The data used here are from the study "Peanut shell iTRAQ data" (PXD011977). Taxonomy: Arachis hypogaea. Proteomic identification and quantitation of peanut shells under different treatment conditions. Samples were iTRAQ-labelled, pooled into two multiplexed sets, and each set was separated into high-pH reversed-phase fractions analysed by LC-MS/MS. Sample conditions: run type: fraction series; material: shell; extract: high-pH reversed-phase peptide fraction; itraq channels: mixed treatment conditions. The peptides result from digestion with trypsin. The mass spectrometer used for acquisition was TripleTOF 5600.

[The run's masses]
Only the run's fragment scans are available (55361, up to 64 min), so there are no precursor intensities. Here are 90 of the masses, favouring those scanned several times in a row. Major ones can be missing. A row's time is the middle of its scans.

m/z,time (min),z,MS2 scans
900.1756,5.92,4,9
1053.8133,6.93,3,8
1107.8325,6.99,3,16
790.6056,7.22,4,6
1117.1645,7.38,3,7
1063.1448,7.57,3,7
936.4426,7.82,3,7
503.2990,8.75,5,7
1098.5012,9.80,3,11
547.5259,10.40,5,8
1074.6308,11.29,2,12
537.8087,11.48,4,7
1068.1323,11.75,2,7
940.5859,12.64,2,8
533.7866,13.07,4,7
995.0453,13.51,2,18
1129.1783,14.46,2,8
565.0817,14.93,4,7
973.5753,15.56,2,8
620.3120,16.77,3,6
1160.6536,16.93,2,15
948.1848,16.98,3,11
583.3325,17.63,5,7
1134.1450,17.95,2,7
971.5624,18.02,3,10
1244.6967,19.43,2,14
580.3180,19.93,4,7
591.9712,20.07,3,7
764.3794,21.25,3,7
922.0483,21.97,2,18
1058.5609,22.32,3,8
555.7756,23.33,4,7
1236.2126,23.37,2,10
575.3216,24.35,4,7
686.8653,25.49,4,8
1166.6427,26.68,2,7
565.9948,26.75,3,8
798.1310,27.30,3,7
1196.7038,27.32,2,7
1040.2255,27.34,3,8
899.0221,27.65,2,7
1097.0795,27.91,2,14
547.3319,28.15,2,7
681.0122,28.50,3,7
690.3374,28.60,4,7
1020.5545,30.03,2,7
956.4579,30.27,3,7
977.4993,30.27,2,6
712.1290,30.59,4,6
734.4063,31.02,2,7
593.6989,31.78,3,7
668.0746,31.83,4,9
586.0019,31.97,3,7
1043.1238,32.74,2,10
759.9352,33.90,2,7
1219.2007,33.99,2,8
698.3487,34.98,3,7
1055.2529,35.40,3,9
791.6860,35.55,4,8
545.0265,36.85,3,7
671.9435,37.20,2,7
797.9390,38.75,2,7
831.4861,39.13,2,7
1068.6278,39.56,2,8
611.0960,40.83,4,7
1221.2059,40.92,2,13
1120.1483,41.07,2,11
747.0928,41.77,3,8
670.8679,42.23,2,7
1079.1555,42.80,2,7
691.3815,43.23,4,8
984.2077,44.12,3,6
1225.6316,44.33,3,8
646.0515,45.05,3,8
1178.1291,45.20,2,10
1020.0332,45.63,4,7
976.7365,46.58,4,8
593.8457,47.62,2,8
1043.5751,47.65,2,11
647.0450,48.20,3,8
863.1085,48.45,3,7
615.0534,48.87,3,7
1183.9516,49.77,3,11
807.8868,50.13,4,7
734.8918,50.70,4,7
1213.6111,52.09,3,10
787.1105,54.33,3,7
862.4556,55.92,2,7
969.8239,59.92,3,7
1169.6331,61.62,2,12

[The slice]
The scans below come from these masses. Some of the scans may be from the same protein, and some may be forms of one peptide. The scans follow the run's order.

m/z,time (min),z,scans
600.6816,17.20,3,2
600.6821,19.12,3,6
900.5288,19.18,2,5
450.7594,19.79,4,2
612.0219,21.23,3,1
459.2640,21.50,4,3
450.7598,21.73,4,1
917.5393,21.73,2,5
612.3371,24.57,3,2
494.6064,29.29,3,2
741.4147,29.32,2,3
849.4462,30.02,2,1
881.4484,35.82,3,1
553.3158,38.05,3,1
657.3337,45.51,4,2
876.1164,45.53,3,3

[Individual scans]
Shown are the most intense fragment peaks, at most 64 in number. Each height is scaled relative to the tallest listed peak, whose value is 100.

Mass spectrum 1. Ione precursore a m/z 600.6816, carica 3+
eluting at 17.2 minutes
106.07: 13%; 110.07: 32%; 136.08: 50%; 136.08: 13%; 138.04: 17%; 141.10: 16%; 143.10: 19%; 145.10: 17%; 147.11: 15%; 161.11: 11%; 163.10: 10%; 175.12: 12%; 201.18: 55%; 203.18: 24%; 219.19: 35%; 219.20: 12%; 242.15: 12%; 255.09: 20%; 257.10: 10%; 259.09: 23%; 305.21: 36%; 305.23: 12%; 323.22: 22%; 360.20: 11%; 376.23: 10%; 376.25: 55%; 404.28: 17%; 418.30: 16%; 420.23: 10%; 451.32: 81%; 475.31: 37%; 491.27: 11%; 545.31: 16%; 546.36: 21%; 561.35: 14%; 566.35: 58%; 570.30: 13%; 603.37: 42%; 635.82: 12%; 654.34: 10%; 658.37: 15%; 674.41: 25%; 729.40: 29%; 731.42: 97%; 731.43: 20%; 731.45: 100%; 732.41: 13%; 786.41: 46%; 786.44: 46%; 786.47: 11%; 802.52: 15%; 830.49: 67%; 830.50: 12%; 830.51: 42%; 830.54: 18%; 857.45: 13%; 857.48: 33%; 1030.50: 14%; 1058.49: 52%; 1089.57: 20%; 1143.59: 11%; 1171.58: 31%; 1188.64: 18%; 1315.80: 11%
Sequence: (+304.21)-AVAGAGVLAGYDK(+304.21) (0.99)
From: ADP,ATP carrier protein (Ahy_A08g040348, A0A445BYZ0)
Annotated peaks:
- y1, 451.32
- y2, 566.35
- y3, 729.40
- y4, 786.44
- y5, 857.48
- b1, 376.25
- b2, 475.31
- b3, 546.36
- b4, 603.37
- b5, 674.41
- b6, 731.43
- b7, 830.50
- y5-18^2, 420.23
- internal LAG, 242.15
- imm. Y, 136.08
- tag ion, 305.21

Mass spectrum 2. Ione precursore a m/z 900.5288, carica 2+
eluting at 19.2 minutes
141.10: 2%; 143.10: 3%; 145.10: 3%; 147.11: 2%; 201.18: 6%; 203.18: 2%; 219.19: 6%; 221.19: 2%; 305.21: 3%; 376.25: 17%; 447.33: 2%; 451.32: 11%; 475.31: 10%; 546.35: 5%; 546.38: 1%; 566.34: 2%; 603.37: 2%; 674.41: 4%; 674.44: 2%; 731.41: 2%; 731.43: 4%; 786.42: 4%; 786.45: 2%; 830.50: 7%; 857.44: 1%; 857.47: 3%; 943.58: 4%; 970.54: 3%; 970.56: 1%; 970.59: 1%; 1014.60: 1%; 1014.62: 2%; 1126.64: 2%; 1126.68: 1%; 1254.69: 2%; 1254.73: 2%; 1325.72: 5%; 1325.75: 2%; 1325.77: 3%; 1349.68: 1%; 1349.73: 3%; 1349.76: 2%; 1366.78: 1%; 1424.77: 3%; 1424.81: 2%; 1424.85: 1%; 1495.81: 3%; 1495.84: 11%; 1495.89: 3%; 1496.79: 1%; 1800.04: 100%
Same neutral mass as scan 1, in a different charge state, but 2 min later. The peaks in common include scan 1's b4, b5, b6, b7, y1, y2, y4 and y5.
Sequence: (+304.21)-AVAGAGVLAGYDK(+304.21) (0.99)
From: ADP,ATP carrier protein (Ahy_A08g040348, A0A445BYZ0)
Annotated peaks:
- y1, 451.32
- y2, 566.34
- y4, 786.42
- y5, 857.47
- y6, 970.54
- y8, 1126.64
- y10, 1254.69
- y11, 1325.75
- y12, 1424.81
- b1, 376.25
- b2, 475.31
- b3, 546.35
- b4, 603.37
- b5, 674.41
- b6, 731.43
- b7, 830.50
- b8, 943.58
- b9, 1014.62
- b12, 1349.73
- a2, 447.33
- precursor, 1800.04
- tag ion, 305.21

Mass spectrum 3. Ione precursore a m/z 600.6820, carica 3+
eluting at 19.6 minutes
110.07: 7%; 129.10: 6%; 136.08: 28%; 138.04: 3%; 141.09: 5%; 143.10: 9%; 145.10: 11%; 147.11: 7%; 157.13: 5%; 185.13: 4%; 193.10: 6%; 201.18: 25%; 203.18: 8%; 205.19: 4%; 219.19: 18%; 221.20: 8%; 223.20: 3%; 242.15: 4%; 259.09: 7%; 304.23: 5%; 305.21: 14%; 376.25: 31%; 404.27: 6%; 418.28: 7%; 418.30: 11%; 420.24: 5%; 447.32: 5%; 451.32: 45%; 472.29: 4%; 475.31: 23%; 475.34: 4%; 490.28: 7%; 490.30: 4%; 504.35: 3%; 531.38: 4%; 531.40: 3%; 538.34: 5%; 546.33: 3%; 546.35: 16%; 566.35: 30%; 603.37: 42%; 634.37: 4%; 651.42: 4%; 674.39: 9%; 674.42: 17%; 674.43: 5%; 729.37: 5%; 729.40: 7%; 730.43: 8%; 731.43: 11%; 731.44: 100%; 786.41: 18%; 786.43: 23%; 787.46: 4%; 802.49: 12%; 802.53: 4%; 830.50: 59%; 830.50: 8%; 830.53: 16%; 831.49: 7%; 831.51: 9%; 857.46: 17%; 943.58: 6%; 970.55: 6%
The same precursor as scan 1, but 2 min later. The peaks in common include scan 1's b5, b6, b7, y1, y2, y3, y4 and y5.
Sequence: (+304.21)-AVAGAGVLAGYDK(+304.21) (0.99)
From: ADP,ATP carrier protein (Ahy_A08g040348, A0A445BYZ0)
Annotated peaks:
- y1, 451.32
- y2, 566.35
- y3, 729.40
- y4, 786.43
- y5, 857.46
- y6, 970.55
- b1, 376.25
- b2, 475.31
- b3, 546.35
- b4, 603.37
- b5, 674.42
- b6, 731.44
- b7, 830.50
- b8, 943.58
- y5-18^2, 420.24
- a2, 447.32
- internal LA-28, 157.13
- internal LA, 185.13
- imm. Y, 136.08
- tag ion, 305.21

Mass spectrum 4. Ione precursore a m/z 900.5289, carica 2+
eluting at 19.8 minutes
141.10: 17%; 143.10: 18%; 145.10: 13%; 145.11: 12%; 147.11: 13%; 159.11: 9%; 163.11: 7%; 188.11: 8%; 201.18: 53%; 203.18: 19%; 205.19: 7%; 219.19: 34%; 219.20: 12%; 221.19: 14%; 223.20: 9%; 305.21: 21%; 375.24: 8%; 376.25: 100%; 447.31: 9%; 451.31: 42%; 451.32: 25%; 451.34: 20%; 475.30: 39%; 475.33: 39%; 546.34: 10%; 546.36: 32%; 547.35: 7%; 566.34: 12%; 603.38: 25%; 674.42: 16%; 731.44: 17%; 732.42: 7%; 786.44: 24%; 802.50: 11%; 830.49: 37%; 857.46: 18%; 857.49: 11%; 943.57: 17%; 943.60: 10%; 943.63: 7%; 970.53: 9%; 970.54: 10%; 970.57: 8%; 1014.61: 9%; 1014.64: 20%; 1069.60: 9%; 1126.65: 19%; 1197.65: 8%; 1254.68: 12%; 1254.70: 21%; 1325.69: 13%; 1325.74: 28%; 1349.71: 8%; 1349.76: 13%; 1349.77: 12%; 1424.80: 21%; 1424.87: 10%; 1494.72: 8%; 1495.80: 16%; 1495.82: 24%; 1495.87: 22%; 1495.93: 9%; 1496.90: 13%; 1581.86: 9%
The same precursor as scan 2. The peaks in common include that scan's y2, y4, y5, y6, y8, y10, y11 and y12.
Sequence: (+304.21)-AVAGAGVLAGYDK(+304.21) (0.99)
From: ADP,ATP carrier protein (Ahy_A08g040348, A0A445BYZ0)
Annotated peaks:
- y1, 451.32
- y2, 566.34
- y4, 786.44
- y5, 857.46
- y6, 970.54
- y7, 1069.60
- y8, 1126.65
- y10, 1254.70
- y11, 1325.74
- y12, 1424.80
- b1, 376.25
- b2, 475.33
- b3, 546.36
- b4, 603.38
- b5, 674.42
- b6, 731.44
- b7, 830.49
- b8, 943.60
- b9, 1014.61
- b12, 1349.76
- tag ion, 305.21

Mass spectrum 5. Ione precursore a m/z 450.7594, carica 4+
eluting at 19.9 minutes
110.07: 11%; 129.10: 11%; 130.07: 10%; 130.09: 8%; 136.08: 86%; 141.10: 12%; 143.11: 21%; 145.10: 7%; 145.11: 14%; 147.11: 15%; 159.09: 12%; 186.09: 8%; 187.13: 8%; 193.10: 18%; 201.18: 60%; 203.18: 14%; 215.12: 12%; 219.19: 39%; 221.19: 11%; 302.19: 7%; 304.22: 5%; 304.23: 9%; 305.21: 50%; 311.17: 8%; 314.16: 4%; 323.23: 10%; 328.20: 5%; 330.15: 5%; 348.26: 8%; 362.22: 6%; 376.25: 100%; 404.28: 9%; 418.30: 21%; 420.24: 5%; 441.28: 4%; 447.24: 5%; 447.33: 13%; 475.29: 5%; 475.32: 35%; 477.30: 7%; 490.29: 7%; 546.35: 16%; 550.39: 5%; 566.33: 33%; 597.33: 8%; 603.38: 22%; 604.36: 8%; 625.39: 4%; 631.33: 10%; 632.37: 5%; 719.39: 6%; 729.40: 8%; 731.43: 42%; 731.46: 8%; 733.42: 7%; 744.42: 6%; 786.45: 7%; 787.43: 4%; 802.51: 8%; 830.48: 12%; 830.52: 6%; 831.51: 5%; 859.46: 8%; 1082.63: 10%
The same neutral mass as scan 1, in a different charge state, but 3 min later. Shared peaks include that scan's b1, b2, b3, b4, b6, y2 and y3.
Sequence: (+304.21)-AVAGAGVLAGYDK(+304.21) (0.99)
From: ADP,ATP carrier protein (Ahy_A08g040348, A0A445BYZ0)
Annotated peaks:
- y2, 566.33
- y3, 729.40
- b1, 376.25
- b2, 475.32
- b3, 546.35
- b4, 603.38
- b6, 731.43
- y5-18^2, 420.24
- a1, 348.26
- a2, 447.33
- internal GAG, 186.09
- imm. Y, 136.08
- tag ion, 305.21

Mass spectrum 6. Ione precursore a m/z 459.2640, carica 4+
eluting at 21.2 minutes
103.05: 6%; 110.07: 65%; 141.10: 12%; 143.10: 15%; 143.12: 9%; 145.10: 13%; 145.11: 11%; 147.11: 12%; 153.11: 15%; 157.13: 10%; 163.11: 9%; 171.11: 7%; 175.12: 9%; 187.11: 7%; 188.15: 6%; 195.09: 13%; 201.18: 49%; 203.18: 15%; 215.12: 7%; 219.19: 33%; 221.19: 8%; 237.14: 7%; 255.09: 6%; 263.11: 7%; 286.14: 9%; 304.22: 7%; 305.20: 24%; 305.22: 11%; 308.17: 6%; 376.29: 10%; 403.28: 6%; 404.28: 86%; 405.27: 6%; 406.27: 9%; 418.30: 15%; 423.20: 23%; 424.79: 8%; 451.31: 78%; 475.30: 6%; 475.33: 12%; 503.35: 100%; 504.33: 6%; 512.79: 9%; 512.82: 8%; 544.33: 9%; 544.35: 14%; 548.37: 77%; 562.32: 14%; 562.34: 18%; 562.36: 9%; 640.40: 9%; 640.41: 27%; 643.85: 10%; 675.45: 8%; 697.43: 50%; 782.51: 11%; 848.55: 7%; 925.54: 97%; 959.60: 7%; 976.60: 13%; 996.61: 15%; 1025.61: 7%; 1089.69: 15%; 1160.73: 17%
Sequence: (+304.21)-VVHGIDVFDPK(+304.21) (0.99)
From: Sucrose synthase (Ahy_B04g068888, A0A444ZAX5)
Annotated peaks:
- y1, 451.31
- y2, 548.37
- b1, 404.28
- b2, 503.35
- b3, 640.41
- b4, 697.43
- b6, 925.54
- b9^2, 643.85
- internal GI-28, 143.12
- internal GI, 171.11
- internal GID, 286.14
- internal HGI, 308.17
- internal HGID, 423.20
- imm. H, 110.07

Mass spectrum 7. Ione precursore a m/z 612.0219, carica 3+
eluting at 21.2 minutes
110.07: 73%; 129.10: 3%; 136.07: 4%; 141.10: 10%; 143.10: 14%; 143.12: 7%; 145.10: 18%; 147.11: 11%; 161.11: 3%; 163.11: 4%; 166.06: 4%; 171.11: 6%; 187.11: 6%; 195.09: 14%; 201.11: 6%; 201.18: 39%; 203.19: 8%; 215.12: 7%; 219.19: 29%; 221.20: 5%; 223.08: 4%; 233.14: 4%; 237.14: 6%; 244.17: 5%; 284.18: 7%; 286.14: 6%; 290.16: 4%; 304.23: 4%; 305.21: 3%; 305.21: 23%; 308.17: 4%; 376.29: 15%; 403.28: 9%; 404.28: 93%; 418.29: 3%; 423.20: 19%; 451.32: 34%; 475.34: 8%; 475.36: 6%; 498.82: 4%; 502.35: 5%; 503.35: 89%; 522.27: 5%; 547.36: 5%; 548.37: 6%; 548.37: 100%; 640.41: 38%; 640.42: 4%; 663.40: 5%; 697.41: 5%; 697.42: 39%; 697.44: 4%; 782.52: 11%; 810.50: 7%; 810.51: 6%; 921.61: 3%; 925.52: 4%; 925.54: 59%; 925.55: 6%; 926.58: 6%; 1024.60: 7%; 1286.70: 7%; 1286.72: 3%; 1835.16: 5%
The same neutral mass as scan 6, at another charge and at about the same time. Recurring here: that scan's b1, b2, b3, b4, b6, y1 and y2.
Sequence: (+304.21)-VVHGIDVFDPK(+304.21) (0.99)
From: Sucrose synthase (Ahy_B04g068888, A0A444ZAX5)
Annotated peaks:
- y1, 451.32
- y2, 548.37
- y3, 663.40
- b1, 404.28
- b2, 503.35
- b3, 640.41
- b4, 697.44
- b5, 810.51
- b6, 925.54
- b7, 1024.60
- b9, 1286.70
- a1, 376.29
- a5, 782.52
- internal GI-28, 143.12
- internal GI, 171.11
- internal HG, 195.09
- internal VH, 237.14
- internal GID, 286.14
- internal HGI, 308.17
- internal HGID, 423.20
- imm. H, 110.07
- tag ion, 305.21

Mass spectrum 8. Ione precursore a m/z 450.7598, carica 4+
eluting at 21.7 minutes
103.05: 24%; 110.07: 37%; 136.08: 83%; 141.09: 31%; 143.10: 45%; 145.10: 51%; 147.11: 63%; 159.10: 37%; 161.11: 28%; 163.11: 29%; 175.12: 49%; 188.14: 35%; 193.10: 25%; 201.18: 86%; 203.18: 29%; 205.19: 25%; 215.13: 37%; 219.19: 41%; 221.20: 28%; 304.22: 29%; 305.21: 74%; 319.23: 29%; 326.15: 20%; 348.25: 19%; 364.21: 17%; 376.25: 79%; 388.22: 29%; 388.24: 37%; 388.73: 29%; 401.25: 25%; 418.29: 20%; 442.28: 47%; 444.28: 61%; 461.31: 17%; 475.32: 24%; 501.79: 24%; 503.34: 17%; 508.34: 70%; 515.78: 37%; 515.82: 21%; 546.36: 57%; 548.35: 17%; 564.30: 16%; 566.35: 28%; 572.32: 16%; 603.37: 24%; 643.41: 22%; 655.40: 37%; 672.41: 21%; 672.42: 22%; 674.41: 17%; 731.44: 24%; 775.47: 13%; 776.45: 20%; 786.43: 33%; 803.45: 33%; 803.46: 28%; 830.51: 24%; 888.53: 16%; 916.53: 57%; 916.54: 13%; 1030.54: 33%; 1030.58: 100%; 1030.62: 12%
Same precursor as scan 5, but 2 min later. Recurring here: scan 5's b1, b2, b3, b4, b6 and y2.
Sequence: (+304.21)-AVAGAGVLAGYDK(+304.21) (0.99)
From: ADP,ATP carrier protein (Ahy_A08g040348, A0A445BYZ0)
Annotated peaks:
- y2, 566.35
- y4, 786.43
- b1, 376.25
- b2, 475.32
- b3, 546.36
- b4, 603.37
- b5, 674.41
- b6, 731.44
- b7, 830.51
- imm. Y, 136.08
- tag ion, 305.21

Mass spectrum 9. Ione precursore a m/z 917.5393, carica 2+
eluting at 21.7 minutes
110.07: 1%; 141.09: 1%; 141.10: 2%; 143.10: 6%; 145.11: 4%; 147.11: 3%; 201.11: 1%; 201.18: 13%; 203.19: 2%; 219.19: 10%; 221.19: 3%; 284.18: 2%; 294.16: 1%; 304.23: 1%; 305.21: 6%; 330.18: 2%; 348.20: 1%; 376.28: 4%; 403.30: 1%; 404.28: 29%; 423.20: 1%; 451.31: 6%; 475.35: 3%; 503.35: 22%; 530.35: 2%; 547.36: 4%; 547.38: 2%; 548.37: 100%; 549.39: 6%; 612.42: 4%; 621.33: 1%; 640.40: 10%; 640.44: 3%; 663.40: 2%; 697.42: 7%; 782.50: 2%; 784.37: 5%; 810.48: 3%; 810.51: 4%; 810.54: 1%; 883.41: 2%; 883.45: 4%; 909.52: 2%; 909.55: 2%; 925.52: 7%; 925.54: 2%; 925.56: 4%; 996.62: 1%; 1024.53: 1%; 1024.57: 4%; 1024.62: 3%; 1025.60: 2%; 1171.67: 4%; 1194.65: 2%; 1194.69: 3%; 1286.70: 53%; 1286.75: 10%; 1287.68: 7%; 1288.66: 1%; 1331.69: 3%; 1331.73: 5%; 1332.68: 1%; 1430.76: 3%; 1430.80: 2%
The same neutral mass as scan 7, at another charge. Recurring here: scan 7's b4, b5, b6, b7, b9, y1, y2 and y3.
Sequence: (+304.21)-VVHGIDVFDPK(+304.21) (0.99)
From: Sucrose synthase (Ahy_B04g068888, A0A444ZAX5)
Annotated peaks:
- y1, 451.31
- y2, 548.37
- y3, 663.40
- y4, 810.48
- y5, 909.52
- y6, 1024.57
- y8, 1194.65
- y9, 1331.73
- y10, 1430.80
- b1, 404.28
- b2, 503.35
- b3, 640.40
- b4, 697.42
- b5, 810.51
- b6, 925.54
- b7, 1024.62
- b8, 1171.67
- b9, 1286.70
- a1, 376.28
- a2, 475.35
- a3, 612.42
- imm. H, 110.07
- tag ion, 305.21

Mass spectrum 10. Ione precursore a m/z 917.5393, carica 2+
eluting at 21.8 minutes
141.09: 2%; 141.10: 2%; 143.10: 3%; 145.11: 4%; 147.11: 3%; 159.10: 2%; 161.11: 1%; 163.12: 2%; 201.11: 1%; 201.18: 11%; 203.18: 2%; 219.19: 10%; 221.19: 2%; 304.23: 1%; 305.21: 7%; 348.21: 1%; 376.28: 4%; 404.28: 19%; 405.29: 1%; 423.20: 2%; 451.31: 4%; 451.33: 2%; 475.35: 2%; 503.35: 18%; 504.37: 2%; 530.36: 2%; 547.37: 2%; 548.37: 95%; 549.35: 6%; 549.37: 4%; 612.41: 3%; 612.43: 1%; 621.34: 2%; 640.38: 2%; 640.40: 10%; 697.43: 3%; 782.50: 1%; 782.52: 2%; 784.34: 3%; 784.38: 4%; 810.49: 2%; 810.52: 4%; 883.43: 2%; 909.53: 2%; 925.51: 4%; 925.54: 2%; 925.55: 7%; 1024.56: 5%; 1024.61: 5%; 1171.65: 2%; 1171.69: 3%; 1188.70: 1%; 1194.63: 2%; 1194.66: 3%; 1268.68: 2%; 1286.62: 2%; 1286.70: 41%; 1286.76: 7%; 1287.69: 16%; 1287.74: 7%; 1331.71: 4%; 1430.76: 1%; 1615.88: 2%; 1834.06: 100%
Same precursor as scan 9 and at about the same time. The peaks in common include that scan's b8, b9, y1, y2, y5, y6, y8 and y9.
Sequence: (+304.21)-VVHGIDVFDPK(+304.21) (0.99)
From: Sucrose synthase (Ahy_B04g068888, A0A444ZAX5)
Annotated peaks:
- y1, 451.31
- y2, 548.37
- y5, 909.53
- y6, 1024.56
- y8, 1194.66
- y9, 1331.71
- b1, 404.28
- b2, 503.35
- b3, 640.40
- b4, 697.43
- b5, 810.52
- b6, 925.54
- b7, 1024.61
- b8, 1171.69
- b9, 1286.70
- b9-18, 1268.68
- a1, 376.28
- a2, 475.35
- a3, 612.41
- a5, 782.52
- precursor, 1834.06
- internal HGID, 423.20
- tag ion, 305.21

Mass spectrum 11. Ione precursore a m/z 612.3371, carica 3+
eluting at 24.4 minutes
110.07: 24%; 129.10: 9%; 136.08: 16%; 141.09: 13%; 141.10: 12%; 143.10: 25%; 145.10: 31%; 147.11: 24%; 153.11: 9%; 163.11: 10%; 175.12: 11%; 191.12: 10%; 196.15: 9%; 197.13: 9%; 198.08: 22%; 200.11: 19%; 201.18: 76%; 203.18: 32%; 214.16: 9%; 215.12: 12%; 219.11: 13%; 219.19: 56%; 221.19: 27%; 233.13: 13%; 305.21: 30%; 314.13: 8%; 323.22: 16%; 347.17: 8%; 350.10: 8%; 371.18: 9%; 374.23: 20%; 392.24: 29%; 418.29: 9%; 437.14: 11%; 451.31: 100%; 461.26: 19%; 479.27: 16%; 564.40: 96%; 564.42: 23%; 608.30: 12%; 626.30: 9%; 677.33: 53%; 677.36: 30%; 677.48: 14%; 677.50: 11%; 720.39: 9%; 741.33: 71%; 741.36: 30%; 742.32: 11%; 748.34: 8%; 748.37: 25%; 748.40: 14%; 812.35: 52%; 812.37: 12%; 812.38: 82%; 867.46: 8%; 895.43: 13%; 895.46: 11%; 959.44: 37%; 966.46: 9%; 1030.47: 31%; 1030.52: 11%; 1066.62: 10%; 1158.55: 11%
Sequence: (+304.21)-SSM(+15.99)DAFAQILK(+304.21) (0.99)
From: ADP,ATP carrier protein (Ahy_A08g040348, A0A445BYZ0)
Annotated peaks:
- y1, 451.31
- y2, 564.40
- y3, 677.48
- b1, 392.24
- b2, 479.27
- b3, 626.30
- b4, 741.33
- b5, 812.37
- b6, 959.44
- b7, 1030.47
- b2-18, 461.26
- b3-18, 608.30
- b4-64, 677.33
- internal FAQ, 347.17
- internal SM(+15.99)D, 350.10
- tag ion, 305.21

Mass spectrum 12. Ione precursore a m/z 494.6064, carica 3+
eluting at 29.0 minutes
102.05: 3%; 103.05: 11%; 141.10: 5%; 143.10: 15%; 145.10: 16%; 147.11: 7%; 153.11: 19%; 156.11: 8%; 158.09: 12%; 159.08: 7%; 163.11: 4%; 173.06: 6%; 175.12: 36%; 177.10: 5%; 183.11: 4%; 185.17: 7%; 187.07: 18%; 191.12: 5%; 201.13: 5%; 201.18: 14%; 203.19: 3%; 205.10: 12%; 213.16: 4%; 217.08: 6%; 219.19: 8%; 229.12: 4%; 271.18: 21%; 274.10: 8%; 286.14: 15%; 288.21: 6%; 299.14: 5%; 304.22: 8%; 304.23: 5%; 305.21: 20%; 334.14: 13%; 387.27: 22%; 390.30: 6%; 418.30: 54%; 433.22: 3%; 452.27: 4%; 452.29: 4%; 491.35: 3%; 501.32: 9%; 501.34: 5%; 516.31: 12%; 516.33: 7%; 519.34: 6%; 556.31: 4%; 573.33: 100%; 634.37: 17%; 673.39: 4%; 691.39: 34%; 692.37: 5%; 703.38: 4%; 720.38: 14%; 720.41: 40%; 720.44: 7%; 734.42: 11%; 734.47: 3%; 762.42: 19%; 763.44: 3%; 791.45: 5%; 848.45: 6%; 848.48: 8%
Sequence: (+304.21)-LTDGAFGEVLR (0.99)
From: Sucrose synthase (Ahy_B04g068888, A0A444ZAX5)
Annotated peaks:
- y1, 175.12
- y2, 288.21
- y3, 387.27
- y4, 516.31
- y5, 573.33
- y6, 720.41
- y7, 791.45
- y8, 848.45
- b1, 418.30
- b2, 519.34
- b3, 634.37
- b4, 691.39
- b5, 762.42
- y1-17, 158.09
- y2-17, 271.18
- y5-17, 556.31
- y6-17, 703.38
- b4-18, 673.39
- a1, 390.30
- a2, 491.35
- internal DG, 173.06
- internal FG-28, 177.10
- internal GE, 187.07
- internal FG, 205.10
- internal VL, 213.16
- internal TD, 217.08
- internal EV, 229.12
- internal TDG, 274.10
- internal GEV, 286.14
- internal FGE, 334.14
- imm. E, 102.05
- tag ion, 305.21

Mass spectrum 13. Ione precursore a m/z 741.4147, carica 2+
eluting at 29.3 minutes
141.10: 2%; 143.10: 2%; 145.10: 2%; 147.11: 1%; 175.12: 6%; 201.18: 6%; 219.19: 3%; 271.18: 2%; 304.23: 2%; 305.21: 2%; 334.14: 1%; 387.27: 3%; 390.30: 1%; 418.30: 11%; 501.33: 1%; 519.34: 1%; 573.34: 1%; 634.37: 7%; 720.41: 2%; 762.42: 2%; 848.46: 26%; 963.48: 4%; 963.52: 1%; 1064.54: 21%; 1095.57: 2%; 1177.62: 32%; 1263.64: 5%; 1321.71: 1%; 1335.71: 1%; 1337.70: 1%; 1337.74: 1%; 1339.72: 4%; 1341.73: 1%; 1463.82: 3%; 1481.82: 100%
The same neutral mass as scan 12, at another charge and at about the same time. Shared peaks include scan 12's b2, b3, b5, y1, y3, y5, y6 and y8.
Sequence: (+304.21)-LTDGAFGEVLR (0.99)
From: Sucrose synthase (Ahy_B04g068888, A0A444ZAX5)
Annotated peaks:
- y1, 175.12
- y3, 387.27
- y5, 573.34
- y6, 720.41
- y8, 848.46
- y9, 963.48
- y10, 1064.54
- b1, 418.30
- b2, 519.34
- b3, 634.37
- b5, 762.42
- b8, 1095.57
- y2-17, 271.18
- b2-18, 501.33
- a1, 390.30
- internal FGE, 334.14
- tag ion, 305.21

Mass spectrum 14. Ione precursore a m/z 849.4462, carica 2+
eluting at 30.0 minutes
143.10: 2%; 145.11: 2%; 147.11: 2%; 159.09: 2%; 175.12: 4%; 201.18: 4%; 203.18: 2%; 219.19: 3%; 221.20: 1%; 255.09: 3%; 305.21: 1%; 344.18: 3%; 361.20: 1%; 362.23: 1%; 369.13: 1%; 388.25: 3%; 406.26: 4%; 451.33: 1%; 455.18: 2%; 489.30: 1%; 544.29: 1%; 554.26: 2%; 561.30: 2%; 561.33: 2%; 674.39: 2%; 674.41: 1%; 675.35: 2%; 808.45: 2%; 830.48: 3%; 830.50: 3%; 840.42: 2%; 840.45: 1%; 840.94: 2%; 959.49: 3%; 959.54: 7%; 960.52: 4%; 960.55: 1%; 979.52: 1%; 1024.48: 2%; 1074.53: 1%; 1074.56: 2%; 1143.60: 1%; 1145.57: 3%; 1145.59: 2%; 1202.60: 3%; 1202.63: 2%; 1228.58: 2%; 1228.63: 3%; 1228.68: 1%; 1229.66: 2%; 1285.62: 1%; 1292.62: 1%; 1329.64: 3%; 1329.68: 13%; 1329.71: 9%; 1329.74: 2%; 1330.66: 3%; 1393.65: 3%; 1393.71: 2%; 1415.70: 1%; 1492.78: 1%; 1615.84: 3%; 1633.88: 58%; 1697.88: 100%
Sequence: (+304.21)-TM(+15.99)ADEGVISLWR (0.90)
From: ADP,ATP carrier protein (Ahy_A08g040348, A0A445BYZ0)
Annotated peaks:
- y1, 175.12
- y2, 361.20
- y5, 674.41
- y7, 830.48
- y8, 959.54
- y9, 1074.56
- y10, 1145.59
- y11, 1292.62
- b1, 406.26
- b7, 1024.48
- y2-17, 344.18
- y4-17, 544.29
- y11-64, 1228.63
- precursor-18^2, 840.45
- precursor-17^2, 840.94
- precursor, 1697.88
- imm. W, 159.09

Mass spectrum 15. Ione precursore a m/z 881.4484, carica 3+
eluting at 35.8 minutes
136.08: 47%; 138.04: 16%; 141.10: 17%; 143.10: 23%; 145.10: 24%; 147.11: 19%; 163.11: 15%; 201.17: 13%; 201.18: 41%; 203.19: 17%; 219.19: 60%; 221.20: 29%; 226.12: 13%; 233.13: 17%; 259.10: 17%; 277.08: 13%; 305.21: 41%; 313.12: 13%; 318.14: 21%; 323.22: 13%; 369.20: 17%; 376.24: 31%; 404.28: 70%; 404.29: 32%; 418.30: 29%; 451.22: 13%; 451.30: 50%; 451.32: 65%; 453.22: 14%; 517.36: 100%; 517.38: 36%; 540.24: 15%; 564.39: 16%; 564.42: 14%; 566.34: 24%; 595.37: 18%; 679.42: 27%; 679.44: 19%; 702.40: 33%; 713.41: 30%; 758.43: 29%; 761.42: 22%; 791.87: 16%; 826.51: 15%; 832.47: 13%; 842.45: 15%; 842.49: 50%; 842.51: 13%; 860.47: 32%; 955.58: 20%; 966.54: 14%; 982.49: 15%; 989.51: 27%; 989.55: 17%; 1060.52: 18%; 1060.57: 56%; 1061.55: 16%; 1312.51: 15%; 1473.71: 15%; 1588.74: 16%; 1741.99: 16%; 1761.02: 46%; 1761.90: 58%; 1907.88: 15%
Sequence: (+304.21)-INDNVEAPYGYM(+15.99)ELFDK(+304.21) (0.85); alternatively (+304.21)-INNDVEAPYGYMEYLDK(+304.21) (0.10)
From: Bet v I/Major latex protein domain-containing protein (Ahy_B08g090121, A0A444XZI9)
Annotated peaks for the first candidate:
- y1, 451.32
- y2, 566.34
- y3, 713.41
- y4, 826.51
- b1, 418.30
- b4, 761.42
- b5, 860.47
- b6, 989.51
- b7, 1060.57
- b5-18, 842.45
- internal PYG, 318.14
- imm. Y, 136.08

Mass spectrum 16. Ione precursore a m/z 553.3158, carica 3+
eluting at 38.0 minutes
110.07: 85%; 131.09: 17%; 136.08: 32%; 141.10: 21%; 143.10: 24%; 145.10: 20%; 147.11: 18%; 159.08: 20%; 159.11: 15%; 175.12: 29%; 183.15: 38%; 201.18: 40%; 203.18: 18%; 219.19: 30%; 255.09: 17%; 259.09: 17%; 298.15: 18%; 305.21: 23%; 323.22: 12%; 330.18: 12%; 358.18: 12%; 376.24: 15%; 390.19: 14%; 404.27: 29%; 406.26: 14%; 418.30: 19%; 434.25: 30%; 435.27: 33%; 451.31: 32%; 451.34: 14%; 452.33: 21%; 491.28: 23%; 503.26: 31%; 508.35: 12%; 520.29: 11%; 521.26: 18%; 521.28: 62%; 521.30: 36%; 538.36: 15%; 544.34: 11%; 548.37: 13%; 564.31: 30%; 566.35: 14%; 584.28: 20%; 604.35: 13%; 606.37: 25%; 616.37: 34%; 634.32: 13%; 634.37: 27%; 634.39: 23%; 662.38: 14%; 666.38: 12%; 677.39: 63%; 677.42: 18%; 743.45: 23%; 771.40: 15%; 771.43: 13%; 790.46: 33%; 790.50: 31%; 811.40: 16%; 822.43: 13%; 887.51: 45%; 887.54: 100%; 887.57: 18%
Sequence: (+304.21)-ESLHPLLEFLR (0.99)
From: Sucrose synthase (Ahy_B04g068888, A0A444ZAX5)
Annotated peaks:
- y1, 175.12
- y3, 435.27
- y4, 564.31
- y5, 677.39
- y7, 887.54
- b1, 434.25
- b2, 521.28
- b3, 634.37
- b4, 771.43
- y10-17^2, 604.35
- a1, 406.26
- a3, 606.37
- imm. H, 110.07
- tag ion, 305.21

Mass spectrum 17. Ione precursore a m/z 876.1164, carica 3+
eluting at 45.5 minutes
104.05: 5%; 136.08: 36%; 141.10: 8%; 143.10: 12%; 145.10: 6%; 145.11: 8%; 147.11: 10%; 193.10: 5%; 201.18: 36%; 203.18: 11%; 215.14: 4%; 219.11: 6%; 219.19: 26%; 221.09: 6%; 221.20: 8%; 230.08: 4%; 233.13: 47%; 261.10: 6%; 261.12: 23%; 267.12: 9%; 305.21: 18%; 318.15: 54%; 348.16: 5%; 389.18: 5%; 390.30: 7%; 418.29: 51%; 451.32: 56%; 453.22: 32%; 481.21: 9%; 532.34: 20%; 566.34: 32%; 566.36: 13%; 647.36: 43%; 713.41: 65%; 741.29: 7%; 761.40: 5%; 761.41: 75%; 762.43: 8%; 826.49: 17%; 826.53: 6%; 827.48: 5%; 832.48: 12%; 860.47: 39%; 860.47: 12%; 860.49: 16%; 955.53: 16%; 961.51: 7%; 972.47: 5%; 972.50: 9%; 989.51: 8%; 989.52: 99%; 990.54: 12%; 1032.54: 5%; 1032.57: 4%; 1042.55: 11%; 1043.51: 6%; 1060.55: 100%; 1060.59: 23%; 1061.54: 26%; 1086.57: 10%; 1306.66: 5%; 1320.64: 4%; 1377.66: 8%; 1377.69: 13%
Against scan 15, the neutral mass is about 16.00 Da lighter. Shared peaks include that scan's b4, b5, b6, b7, y1, y2, y3 and y4.
Sequence: (+304.21)-INDNVEAPYGYMELFDK(+304.21) (0.99)
From: Bet v I/Major latex protein domain-containing protein (Ahy_B08g090121, A0A444XZI9)
Annotated peaks:
- y1, 451.32
- y2, 566.34
- y3, 713.41
- y4, 826.49
- y5, 955.53
- y6, 1086.57
- y8, 1306.66
- b1, 418.29
- b2, 532.34
- b3, 647.36
- b4, 761.41
- b5, 860.47
- b6, 989.52
- b7, 1060.55
- b10, 1377.69
- b7-18, 1042.55
- a1, 390.30
- a5, 832.48
- internal YG-28, 193.10
- internal YG, 221.09
- internal PY-28, 233.13
- internal PY, 261.12
- internal APYG, 389.18
- internal PYGY, 481.21
- imm. M, 104.05
- imm. Y, 136.08
- tag ion, 305.21

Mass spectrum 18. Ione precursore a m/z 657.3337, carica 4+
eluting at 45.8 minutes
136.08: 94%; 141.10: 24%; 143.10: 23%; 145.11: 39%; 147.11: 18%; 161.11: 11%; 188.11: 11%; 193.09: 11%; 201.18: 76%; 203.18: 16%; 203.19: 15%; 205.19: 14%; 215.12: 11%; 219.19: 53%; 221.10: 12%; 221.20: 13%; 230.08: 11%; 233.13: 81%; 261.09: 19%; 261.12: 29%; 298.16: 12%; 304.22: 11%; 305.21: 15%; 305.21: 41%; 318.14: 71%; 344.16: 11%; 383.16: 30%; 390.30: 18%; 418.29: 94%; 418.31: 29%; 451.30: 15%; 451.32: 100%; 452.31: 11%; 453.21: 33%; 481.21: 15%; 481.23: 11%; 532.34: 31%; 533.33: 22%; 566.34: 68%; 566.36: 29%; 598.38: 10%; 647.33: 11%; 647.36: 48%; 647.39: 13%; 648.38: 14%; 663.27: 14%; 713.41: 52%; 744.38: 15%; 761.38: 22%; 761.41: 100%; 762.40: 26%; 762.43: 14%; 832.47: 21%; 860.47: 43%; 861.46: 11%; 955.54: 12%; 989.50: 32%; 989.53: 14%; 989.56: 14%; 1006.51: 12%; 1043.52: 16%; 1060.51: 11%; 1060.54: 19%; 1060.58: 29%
The same neutral mass as scan 17, at another charge and at about the same time. Recurring here: that scan's b4, b5, b6, b7, y1, y2, y3 and y5.
Sequence: (+304.21)-INDNVEAPYGYMELFDK(+304.21) (0.99)
From: Bet v I/Major latex protein domain-containing protein (Ahy_B08g090121, A0A444XZI9)
Annotated peaks:
- y1, 451.32
- y2, 566.34
- y3, 713.41
- y5, 955.54
- b1, 418.29
- b2, 532.34
- b3, 647.36
- b4, 761.41
- b5, 860.47
- b6, 989.53
- b7, 1060.58
- b4-17, 744.38
- b7-17, 1043.52
- a1, 390.30
- internal PY-28, 233.13
- internal PY, 261.12
- internal PYG, 318.14
- imm. Y, 136.08
- tag ion, 305.21

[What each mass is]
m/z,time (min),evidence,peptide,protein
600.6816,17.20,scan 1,(+304.21)-AVAGAGVLAGYDK(+304.21),"ADP,ATP carrier protein (A0A445BYZ0)"
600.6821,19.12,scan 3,(+304.21)-AVAGAGVLAGYDK(+304.21),"ADP,ATP carrier protein (A0A445BYZ0)"
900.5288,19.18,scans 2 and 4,(+304.21)-AVAGAGVLAGYDK(+304.21),"ADP,ATP carrier protein (A0A445BYZ0)"
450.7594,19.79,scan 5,(+304.21)-AVAGAGVLAGYDK(+304.21),"ADP,ATP carrier protein (A0A445BYZ0)"
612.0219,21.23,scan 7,(+304.21)-VVHGIDVFDPK(+304.21),Sucrose synthase (A0A444ZAX5)
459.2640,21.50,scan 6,(+304.21)-VVHGIDVFDPK(+304.21),Sucrose synthase (A0A444ZAX5)
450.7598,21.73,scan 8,(+304.21)-AVAGAGVLAGYDK(+304.21),"ADP,ATP carrier protein (A0A445BYZ0)"
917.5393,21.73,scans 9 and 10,(+304.21)-VVHGIDVFDPK(+304.21),Sucrose synthase (A0A444ZAX5)
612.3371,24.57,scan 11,(+304.21)-SSM(+15.99)DAFAQILK(+304.21),"ADP,ATP carrier protein (A0A445BYZ0)"
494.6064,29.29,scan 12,(+304.21)-LTDGAFGEVLR,Sucrose synthase (A0A444ZAX5)
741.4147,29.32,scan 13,(+304.21)-LTDGAFGEVLR,Sucrose synthase (A0A444ZAX5)
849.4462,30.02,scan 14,(+304.21)-TM(+15.99)ADEGVISLWR,"ADP,ATP carrier protein (A0A445BYZ0)"
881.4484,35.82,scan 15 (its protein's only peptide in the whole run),(+304.21)-INDNVEAPYGYM(+15.99)ELFDK(+304.21),Bet v I/Major latex protein domain-containing protein (A0A444XZI9) (rests on one peptide)
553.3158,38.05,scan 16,(+304.21)-ESLHPLLEFLR,Sucrose synthase (A0A444ZAX5)
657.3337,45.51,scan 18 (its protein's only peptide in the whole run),(+304.21)-INDNVEAPYGYMELFDK(+304.21),Bet v I/Major latex protein domain-containing protein (A0A444XZI9) (rests on one peptide)
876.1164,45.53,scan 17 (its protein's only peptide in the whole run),(+304.21)-INDNVEAPYGYMELFDK(+304.21),Bet v I/Major latex protein domain-containing protein (A0A444XZI9) (rests on one peptide)

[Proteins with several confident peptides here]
- Scans 1, 2, 3, 4, 5, 8, 11 and 14: 3 peptides of ADP,ATP carrier protein (Ahy_A08g040348, A0A445BYZ0). These scans cover residues 448-459, 639-649 and 667-679 of its 694 residues.
- Scans 6, 7, 9, 10, 12, 13 and 16: 3 peptides of Sucrose synthase (Ahy_B04g068888, A0A444ZAX5). These scans cover residues 62-72, 173-183 and 508-518 of its 806 residues.